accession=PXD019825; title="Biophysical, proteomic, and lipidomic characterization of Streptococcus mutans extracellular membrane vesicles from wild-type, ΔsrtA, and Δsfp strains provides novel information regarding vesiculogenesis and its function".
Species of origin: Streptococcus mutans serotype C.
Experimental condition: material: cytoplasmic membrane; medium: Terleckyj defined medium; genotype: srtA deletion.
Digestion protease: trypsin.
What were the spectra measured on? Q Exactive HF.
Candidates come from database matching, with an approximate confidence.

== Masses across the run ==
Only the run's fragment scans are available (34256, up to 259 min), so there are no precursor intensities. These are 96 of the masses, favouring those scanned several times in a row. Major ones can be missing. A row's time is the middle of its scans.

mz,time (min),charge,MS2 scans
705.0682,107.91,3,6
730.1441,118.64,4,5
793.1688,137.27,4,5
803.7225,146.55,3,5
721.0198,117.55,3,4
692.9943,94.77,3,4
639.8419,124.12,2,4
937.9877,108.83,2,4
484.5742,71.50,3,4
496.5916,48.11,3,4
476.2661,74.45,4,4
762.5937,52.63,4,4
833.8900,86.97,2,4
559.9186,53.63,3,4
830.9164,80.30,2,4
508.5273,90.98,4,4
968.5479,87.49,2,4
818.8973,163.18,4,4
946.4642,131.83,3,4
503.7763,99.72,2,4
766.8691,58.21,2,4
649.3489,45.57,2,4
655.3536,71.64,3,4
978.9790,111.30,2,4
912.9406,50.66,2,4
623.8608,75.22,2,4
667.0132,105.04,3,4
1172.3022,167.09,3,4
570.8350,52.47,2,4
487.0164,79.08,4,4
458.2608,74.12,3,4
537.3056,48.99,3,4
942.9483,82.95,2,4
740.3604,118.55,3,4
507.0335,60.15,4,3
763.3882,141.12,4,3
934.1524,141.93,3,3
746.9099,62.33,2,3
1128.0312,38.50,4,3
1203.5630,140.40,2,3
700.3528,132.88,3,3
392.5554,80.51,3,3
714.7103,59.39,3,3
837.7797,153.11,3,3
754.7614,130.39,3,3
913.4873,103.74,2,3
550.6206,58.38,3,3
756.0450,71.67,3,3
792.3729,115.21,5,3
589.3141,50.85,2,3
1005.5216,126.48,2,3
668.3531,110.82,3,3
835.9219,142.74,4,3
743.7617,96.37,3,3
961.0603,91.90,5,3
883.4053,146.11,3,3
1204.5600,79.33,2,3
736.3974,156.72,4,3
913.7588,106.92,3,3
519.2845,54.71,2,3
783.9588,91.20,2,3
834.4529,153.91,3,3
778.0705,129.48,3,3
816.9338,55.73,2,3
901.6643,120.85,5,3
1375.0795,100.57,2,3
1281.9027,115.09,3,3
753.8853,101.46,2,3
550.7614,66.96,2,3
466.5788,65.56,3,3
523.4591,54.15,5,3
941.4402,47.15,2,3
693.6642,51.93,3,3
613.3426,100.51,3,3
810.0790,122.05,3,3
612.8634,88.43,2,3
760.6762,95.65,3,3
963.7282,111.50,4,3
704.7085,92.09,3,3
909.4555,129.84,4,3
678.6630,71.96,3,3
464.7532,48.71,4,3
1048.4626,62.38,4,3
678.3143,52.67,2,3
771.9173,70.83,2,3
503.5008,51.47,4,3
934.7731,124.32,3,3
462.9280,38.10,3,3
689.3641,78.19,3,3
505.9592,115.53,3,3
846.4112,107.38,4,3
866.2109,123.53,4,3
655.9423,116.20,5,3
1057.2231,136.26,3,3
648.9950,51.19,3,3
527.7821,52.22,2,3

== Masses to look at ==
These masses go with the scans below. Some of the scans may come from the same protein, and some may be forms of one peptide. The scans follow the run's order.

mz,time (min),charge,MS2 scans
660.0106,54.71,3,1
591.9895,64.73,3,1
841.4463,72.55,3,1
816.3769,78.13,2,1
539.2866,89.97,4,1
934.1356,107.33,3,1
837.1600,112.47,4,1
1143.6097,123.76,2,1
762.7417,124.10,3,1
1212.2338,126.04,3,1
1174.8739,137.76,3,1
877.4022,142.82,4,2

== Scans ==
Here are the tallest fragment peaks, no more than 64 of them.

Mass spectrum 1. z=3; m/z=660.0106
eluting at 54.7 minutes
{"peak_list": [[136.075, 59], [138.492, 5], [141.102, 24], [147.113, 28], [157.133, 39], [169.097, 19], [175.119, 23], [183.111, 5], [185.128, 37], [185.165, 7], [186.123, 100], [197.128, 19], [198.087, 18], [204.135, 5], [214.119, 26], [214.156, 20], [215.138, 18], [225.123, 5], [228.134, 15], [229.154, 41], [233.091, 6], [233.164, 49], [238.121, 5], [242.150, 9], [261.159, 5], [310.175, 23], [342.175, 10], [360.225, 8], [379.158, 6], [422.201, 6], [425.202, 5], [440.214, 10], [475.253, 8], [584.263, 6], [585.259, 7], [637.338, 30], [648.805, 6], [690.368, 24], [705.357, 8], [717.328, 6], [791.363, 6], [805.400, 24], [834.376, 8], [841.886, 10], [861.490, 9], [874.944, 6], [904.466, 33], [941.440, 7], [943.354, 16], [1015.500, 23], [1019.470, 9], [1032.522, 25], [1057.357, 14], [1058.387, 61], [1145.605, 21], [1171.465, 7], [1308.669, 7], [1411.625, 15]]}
Peptide: NVQINTYLQVDSKDNVK 99%
Matched peaks: 186.123 a2, 136.075 immonium Y, 229.154 y2-NH3, 904.466 y8, 147.113 y1, 214.119 b2, 1032.522 y9, 690.368 y6, 805.400 y7, 1015.500 y9-NH3, 1145.605 y10, 228.134 VQ internal, 342.175 b3, 242.150 QI internal, 705.357 y12²⁺, 475.253 y4, 360.225 y3, 1308.669 y11, 379.158 NTY internal

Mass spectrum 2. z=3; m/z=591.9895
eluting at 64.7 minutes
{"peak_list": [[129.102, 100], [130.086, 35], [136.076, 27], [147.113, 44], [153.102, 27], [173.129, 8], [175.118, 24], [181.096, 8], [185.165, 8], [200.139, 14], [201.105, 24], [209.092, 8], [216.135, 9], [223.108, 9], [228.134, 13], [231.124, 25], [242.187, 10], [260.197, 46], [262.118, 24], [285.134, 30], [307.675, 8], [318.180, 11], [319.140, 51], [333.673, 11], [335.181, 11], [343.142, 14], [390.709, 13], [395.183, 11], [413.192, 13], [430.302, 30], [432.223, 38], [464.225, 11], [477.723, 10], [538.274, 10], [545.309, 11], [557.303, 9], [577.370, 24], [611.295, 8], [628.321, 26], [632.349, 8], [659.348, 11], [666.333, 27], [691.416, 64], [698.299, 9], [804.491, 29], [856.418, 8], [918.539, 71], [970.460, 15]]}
Peptide: SKHFQPMNINFGIIK 99%
Matched peaks: 129.102 y1-H2O, 918.539 y8, 691.416 y6, 319.140 NFG internal, 260.197 y2, 147.113 y1, 432.223 INFG internal, 130.086 y1-NH3, 430.302 y4, 804.491 y7, 628.321 b5, 577.370 y5, 970.460 b8, 343.142 PMN internal, 413.192 HFQ internal, 318.180 FGI internal, 335.181 b3-H2O, 242.187 y2-H2O, 216.135 b2, 856.418 b7, 611.295 b5-NH3

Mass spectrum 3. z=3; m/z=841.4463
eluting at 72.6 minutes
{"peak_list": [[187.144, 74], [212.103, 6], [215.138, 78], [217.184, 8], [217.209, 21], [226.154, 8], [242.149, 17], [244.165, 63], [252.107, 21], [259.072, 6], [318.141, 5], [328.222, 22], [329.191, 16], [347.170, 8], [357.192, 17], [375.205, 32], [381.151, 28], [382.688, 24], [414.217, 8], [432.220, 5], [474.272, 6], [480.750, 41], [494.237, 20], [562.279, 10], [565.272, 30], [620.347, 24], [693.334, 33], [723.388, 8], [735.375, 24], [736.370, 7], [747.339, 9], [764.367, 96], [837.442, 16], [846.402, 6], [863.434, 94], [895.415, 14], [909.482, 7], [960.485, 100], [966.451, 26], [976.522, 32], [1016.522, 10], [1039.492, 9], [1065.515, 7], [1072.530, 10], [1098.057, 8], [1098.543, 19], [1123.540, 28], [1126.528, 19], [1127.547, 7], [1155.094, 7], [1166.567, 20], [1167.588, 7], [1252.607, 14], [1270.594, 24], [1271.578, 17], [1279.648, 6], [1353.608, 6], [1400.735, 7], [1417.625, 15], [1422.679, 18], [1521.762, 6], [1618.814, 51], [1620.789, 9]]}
Peptide: TLLYGPMKPVGLEYPQDYKGPR 90%
Matched peaks: 960.485 y8, 863.434 y7, 215.138 b2, 187.144 a2, 1618.814 y14, 480.750 y8²⁺, 1123.540 y9, 620.347 y5, 735.375 y6, 328.222 b3, 1422.679 y12, 357.192 PMK internal, 329.191 y3, 562.279 y9²⁺, 1016.522 y18²⁺, 226.154 KP internal, 1098.057 y19²⁺, 414.217 GPMK internal, 846.402 y7-NH3, 1521.762 y13, 432.220 y7²⁺, 318.141 YGP internal
Probably mixed in: NHELAQAVIQM[+15.9949]GSSSDYTVVMPK (3+, m/z 841.08): 244.165 y2, 252.107 b2, 375.205 y3, 381.151 b3, 474.272 y4, 494.237 b4, 565.272 b5, 764.367 b7, 976.522 b9, 1270.594 y12, 1417.625 y13

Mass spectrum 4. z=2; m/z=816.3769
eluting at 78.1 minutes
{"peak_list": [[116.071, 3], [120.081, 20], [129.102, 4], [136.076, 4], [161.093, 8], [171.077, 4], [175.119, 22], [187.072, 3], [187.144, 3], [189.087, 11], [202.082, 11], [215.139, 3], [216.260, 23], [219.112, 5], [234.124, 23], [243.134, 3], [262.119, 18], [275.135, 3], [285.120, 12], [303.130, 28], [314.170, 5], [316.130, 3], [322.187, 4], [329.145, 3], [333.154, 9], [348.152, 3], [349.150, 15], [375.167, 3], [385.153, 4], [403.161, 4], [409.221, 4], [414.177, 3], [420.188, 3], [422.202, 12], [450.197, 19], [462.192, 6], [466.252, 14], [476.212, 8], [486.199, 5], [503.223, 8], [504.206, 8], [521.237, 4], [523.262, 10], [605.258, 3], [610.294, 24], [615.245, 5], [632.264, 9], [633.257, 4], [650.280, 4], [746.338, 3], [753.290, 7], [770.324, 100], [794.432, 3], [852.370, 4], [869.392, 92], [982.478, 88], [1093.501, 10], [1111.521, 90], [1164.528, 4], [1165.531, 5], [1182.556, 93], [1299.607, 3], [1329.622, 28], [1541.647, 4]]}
Peptide: TSNFAELVC[+57.0215]SNSFR 99%
Matched peaks: 770.324 y6, 1182.556 y10, 869.392 y7, 1111.521 y9, 982.478 y8, 303.130 b3, 1329.622 y11, 610.294 y5, 234.124 NF-CO internal, 175.119 y1, 120.081 immonium F, 450.197 b4, 262.119 NF internal, 349.150 SNF internal, 422.202 a4, 285.120 b3-H2O, 189.087 b2, 202.082 SN internal, 523.262 y4, 1093.501 y9-H2O, 333.154 NFA internal, 632.264 b6-H2O, 161.093 a2, 504.206 b5-NH3, 503.223 b5-H2O, 219.112 FA internal, 314.170 AEL internal, 1165.531 y10-NH3, 409.221 y3, 852.370 y7-NH3, 322.187 y2, 521.237 b5, 171.077 b2-H2O, 650.280 b6, 633.257 b6-NH3, 243.134 EL internal, 275.135 a3, 420.188 SNFA internal, 215.139 EL-CO internal, 746.338 b7-NH3

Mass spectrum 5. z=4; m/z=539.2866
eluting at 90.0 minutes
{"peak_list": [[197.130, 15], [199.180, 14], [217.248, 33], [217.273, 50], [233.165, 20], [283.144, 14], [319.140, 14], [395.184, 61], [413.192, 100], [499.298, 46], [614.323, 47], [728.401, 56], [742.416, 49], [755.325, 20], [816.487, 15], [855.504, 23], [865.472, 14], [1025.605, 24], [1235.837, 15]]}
Peptide: HFQPMNINFGIIKDLGGPR 90%
Matched peaks: 413.192 b3, 395.184 b3-H2O, 742.416 y7, 614.323 y6, 499.298 y5, 1025.605 y10, 855.504 y8, 755.325 b6, 319.140 NFG internal

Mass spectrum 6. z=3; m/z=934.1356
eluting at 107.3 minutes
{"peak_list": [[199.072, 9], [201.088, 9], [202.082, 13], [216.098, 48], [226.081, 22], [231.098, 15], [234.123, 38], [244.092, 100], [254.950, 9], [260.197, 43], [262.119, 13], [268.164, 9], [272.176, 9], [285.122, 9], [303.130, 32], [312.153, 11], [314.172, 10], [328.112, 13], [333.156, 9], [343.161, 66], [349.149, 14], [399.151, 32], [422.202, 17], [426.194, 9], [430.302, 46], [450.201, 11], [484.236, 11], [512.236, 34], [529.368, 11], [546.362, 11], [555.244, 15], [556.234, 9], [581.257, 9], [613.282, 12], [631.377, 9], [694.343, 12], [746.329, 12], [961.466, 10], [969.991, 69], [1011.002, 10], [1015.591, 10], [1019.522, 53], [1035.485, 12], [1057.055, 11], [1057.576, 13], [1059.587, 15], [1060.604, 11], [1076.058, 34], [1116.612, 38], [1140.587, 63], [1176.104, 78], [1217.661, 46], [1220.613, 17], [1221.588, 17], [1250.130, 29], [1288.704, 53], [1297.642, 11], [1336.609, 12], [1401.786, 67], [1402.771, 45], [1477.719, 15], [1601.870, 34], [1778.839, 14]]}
Peptide: TSNFAELVC[+57.0215]SNSFRGDSLTNAVGLLK 90%
Matched peaks: 1176.104 y22²⁺, 969.991 y18²⁺, 1140.587 y21²⁺, 1019.522 y19²⁺, 430.302 y4, 260.197 y2, 1076.058 y20²⁺, 303.130 b3, 422.202 a4, 349.149 SNF internal, 746.329 b7-NH3, 529.368 y5, 1297.642 y24-H2O²⁺, 450.201 b4, 1011.002 y19-NH3²⁺, 961.466 y18-NH3²⁺, 314.172 AEL internal, 333.156 NFA internal, 285.122 b3-H2O

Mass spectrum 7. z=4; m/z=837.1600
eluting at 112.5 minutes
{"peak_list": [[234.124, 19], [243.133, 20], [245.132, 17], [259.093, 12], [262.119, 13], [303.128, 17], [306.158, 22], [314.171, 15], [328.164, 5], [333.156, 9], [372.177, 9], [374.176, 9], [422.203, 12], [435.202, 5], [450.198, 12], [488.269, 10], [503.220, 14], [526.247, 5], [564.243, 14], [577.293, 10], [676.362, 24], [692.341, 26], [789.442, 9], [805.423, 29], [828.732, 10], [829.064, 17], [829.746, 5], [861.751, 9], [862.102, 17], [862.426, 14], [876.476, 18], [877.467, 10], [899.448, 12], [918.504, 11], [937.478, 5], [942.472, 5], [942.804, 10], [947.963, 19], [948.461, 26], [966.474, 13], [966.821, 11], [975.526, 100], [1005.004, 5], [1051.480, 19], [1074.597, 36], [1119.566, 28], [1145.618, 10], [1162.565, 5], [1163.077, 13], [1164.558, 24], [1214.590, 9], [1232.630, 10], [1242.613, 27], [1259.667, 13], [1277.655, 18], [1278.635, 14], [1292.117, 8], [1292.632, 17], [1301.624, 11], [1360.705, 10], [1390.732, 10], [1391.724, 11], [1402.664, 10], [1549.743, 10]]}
Against scan 6, the neutral mass is about 545.23 Da heavier. Shared peaks include that scan's b3 and b4. Moved by the same mass, divided by the ion's charge: scan 6's y2 to 805.423 (y6 here), y4 to 975.526 (y8 here), y5 to 1074.597 (y9 here), y18²⁺ to 1242.613 (y22²⁺ here), y19²⁺ to 1292.117 (y23²⁺ here).
Peptide: TSNFAELVC[+57.0215]SNSFRGDSLTNAVGLLKEEMR 99%
Matched peaks: 975.526 y8, 1074.597 y9, 805.423 y6, 1242.613 y22²⁺, 692.341 y5, 306.158 y2, 243.133 EL internal, 234.124 NF-CO internal, 829.064 y22³⁺ 13C, 303.128 b3, 314.171 AEL internal, 862.426 b8, 564.243 y4, 503.220 b5-H2O, 262.119 NF internal, 1163.077 y21²⁺ 13C, 1259.667 y11, 422.203 a4, 899.448 y24³⁺, 450.198 b4, 259.093 EE internal, 918.504 y7, 1145.618 y10, 1360.705 y12, 942.804 y25³⁺ 13C, 488.269 y8²⁺, 828.732 y22³⁺, 861.751 y23³⁺, 333.156 NFA internal, 1292.117 y23²⁺, 435.202 y3, 1162.565 y21²⁺, 942.472 y25³⁺

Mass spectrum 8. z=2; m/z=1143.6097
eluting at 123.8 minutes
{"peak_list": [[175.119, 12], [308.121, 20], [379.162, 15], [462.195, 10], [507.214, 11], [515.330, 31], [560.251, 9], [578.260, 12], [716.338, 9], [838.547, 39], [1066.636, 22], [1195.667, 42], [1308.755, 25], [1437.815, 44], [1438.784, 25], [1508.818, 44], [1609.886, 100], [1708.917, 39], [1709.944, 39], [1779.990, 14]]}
Peptide: SGYAQAVTAELENNPLIQVIR 99%
Matched peaks: 1609.886 y14, 1437.815 y12, 1508.818 y13, 1195.667 y10, 838.547 y7, 515.330 y4, 1308.755 y11, 1066.636 y9, 308.121 b3, 379.162 b4, 1779.990 y16, 578.260 b6, 175.119 y1, 507.214 b5, 560.251 b6-H2O

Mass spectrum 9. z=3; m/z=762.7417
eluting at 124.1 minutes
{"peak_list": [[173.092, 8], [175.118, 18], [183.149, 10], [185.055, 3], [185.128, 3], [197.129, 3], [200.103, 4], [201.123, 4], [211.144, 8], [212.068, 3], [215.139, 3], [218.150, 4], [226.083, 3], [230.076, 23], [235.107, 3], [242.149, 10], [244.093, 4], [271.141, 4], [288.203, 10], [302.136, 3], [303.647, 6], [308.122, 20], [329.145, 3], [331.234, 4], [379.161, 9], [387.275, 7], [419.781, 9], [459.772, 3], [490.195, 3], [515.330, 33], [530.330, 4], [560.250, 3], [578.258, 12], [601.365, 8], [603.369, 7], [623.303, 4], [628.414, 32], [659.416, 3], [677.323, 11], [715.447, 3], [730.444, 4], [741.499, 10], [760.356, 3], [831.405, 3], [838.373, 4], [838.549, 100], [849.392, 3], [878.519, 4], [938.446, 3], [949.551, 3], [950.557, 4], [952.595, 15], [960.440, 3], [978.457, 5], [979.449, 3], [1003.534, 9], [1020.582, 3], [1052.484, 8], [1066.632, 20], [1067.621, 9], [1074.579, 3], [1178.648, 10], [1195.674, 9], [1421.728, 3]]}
Same neutral mass as scan 8, at another charge and at about the same time. Recurring here: scan 8's b3, b4, b6, y1, y4, y7, y9 and y10.
Peptide: SGYAQAVTAELENNPLIQVIR 99%
Matched peaks: 838.549 y7, 515.330 y4, 628.414 y5, 1066.632 y9, 308.122 b3, 175.118 y1, 952.595 y8, 578.258 b6, 677.323 b7, 288.203 y2, 741.499 y6, 242.149 IQ internal, 183.149 PL-CO internal, 1178.648 y10-NH3, 1195.674 y10, 379.161 b4, 419.781 y7²⁺, 211.144 PL internal, 173.092 TA internal, 387.275 y3, 978.457 b10, 271.141 AQA internal, 200.103 AQ internal, 244.093 EN internal, 201.123 VT internal, 302.136 TAE internal, 490.195 b5-NH3, 831.405 b9-H2O, 760.356 b8-H2O, 235.107 YA internal, 560.250 b6-H2O, 226.083 EN-H2O internal, 960.440 b10-H2O

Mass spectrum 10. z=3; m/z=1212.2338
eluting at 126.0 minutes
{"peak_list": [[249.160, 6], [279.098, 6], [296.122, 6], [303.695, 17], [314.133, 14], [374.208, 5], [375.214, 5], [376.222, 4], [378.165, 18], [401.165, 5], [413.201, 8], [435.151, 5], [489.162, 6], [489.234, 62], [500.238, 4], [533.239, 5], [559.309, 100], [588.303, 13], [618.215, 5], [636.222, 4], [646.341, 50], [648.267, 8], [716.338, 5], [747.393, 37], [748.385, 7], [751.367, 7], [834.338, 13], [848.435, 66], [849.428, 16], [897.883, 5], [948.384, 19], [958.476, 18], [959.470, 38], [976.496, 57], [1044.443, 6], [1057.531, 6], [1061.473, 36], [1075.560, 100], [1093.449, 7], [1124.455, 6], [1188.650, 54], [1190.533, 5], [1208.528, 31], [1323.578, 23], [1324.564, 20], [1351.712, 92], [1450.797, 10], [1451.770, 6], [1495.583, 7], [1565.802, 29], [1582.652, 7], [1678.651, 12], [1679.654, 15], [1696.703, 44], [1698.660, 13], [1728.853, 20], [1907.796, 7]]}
Peptide: KTMGDDWNLFDGDSNPLYDVYIVQTTSPSEVK 99%
Matched peaks: 1075.560 y10, 559.309 y5, 1351.712 y12, 848.435 y8, 489.234 PLYD internal, 976.496 y9, 1188.650 y11, 646.341 y6, 1696.703 b15, 959.470 y9-NH3, 747.393 y7, 1061.473 b9, 1208.528 b10, 1565.802 y14, 1323.578 b11, 1728.853 y15, 948.384 b8, 958.476 y9-H2O, 378.165 YDV internal, 1679.654 b15-NH3, 314.133 PSE internal, 834.338 b7, 588.303 PLYDV internal, 1450.797 y13, 413.201 PSEV internal, 648.267 b6, 751.367 PLYDVY internal, 1582.652 b14, 296.122 PSE-H2O internal, 279.098 YD internal, 1044.443 b9-NH3, 401.165 SPSE internal, 1190.533 b10-H2O, 533.239 b5, 435.151 FDGD internal, 374.208 PLY internal, 376.222 VYI internal

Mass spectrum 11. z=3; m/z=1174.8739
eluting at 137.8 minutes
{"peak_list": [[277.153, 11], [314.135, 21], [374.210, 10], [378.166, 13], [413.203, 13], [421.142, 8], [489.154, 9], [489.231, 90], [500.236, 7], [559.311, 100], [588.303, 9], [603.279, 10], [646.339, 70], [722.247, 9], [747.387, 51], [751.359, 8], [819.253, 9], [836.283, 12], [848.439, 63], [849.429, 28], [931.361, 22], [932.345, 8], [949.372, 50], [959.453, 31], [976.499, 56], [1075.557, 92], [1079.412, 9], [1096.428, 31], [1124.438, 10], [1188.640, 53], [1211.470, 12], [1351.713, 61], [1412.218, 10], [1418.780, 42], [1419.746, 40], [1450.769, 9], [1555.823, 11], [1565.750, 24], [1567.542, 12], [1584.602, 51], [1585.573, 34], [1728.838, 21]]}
Relative to scan 10, the neutral mass is about 112.08 Da lighter. Recurring here: scan 10's y7, y8, y9, y10, y11, y12, y13 and y15. Shifted by that mass: that scan's b7 to 722.247 (b6 here), b9 to 949.372 (b8 here), b10 to 1096.428 (b9 here), b15 to 1584.602 (b14 here).
Peptide: TM[+15.9949]GDDWNLFDGDSNPLYDVYIVQTTSPSEVK 99%
Matched peaks: 559.311 y5, 1075.557 y10, 489.231 PLYD internal, 646.339 y6, 848.439 y8, 1351.713 y12, 976.499 y9, 1188.640 y11, 1584.602 b14, 747.387 y7, 949.372 b8, 1096.428 b9, 959.453 y9-NH3, 931.361 b8-H2O, 314.135 PSE internal, 1728.838 y15, 413.203 PSEV internal, 378.166 YDV internal, 1567.542 b14-NH3, 1211.470 b10, 836.283 b7, 277.153 LY internal, 374.210 PLY internal, 819.253 b7-NH3, 1079.412 b9-NH3, 1450.769 y13, 722.247 b6, 588.303 PLYDV internal, 932.345 b8-NH3, 421.142 b4

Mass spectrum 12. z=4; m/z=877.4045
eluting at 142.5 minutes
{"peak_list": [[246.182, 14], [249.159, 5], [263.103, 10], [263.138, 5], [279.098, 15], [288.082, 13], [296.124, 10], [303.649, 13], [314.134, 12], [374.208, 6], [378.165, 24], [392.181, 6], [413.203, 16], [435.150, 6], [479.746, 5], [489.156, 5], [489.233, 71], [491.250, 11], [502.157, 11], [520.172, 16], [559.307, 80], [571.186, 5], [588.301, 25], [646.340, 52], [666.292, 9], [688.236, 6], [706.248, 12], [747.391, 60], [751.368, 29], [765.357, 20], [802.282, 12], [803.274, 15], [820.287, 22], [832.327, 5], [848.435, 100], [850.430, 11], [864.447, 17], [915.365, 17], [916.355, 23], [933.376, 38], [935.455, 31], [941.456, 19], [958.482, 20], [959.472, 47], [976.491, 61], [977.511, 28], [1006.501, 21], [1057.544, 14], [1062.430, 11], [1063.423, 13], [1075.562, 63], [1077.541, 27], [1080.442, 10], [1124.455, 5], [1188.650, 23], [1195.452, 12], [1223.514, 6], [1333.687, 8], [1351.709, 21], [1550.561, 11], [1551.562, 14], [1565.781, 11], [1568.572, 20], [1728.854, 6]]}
Against scan 11, this peptide measures about 16.01 Da lighter. Shared peaks include scan 11's y6, y7, y8, y9, y10, y11, y12 and y15. Shifted by that mass: that scan's b6 to 706.248, b7 to 820.287, b8 to 933.376, b10 to 1195.452, b14 to 1568.572.
Peptide: TMGDDWNLFDGDSNPLYDVYIVQTTSPSEVK 99%
Matched peaks: 848.435 y8, 559.307 y5, 489.233 PLYD internal, 1075.562 y10, 976.491 y9, 747.391 y7, 646.340 y6, 959.472 y9-NH3, 933.376 b8, 751.368 PLYDVY internal, 588.301 PLYDV internal, 378.165 YDV internal, 916.355 b8-NH3, 1188.650 y11, 820.287 b7, 1351.709 y12, 1568.572 b14, 958.482 y9-H2O, 915.365 b8-H2O, 520.172 b5, 413.203 PSEV internal, 803.274 b7-NH3, 279.098 YD internal, 1551.562 b14-NH3, 1057.544 y10-H2O, 246.182 y2, 288.082 GDD internal, 1063.423 b9-NH3, 314.134 PSE internal, 802.282 b7-H2O, 1195.452 b10, 706.248 b6, 1062.430 b9-H2O, 1550.561 b14-H2O, 491.250 LYDV internal, 1565.781 y14, 502.157 b5-H2O, 263.103 FD internal, 296.124 PSE-H2O internal, 1080.442 b9, 1333.687 y12-H2O, 374.208 PLY internal, 392.181 LYD internal, 688.236 b6-H2O, 435.150 FDGD internal, 1728.854 y15, 263.138 VY internal, 479.746 y9-H2O²⁺

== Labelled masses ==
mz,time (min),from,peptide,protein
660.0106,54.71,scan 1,NVQINTYLQVDSKDNVK,ftsX
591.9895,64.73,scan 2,SKHFQPMNINFGIIK,trmFO
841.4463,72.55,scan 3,TLLYGPMKPVGLEYPQDYKGPR,trmFO
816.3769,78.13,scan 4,TSNFAELVC[+57.0215]SNSFR,trmFO
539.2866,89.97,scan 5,HFQPMNINFGIIKDLGGPR,trmFO
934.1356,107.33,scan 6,TSNFAELVC[+57.0215]SNSFRGDSLTNAVGLLK,trmFO
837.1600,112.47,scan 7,TSNFAELVC[+57.0215]SNSFRGDSLTNAVGLLKEEMR,trmFO
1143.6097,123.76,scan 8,SGYAQAVTAELENNPLIQVIR,trmFO
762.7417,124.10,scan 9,SGYAQAVTAELENNPLIQVIR,trmFO
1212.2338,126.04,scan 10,KTMGDDWNLFDGDSNPLYDVYIVQTTSPSEVK,ftsX
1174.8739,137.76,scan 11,TM[+15.9949]GDDWNLFDGDSNPLYDVYIVQTTSPSEVK,ftsX
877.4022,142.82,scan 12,TMGDDWNLFDGDSNPLYDVYIVQTTSPSEVK,ftsX

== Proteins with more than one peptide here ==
- Scans 1, 10, 11 and 12: 3 peptides of Cell division protein FtsX (ftsX, Q8DTL1). These scans cover residues 57-73 and 120-151 of its 311 residues.
- Scans 2, 3, 4, 5, 6, 7, 8 and 9: 7 peptides of Methylenetetrahydrofolate--tRNA-(uracil-5-)-methyltransferase TrmFO (trmFO, P05428). These scans cover residues 45-74, 100-120, 240-261 and 399-419 of its 444 residues.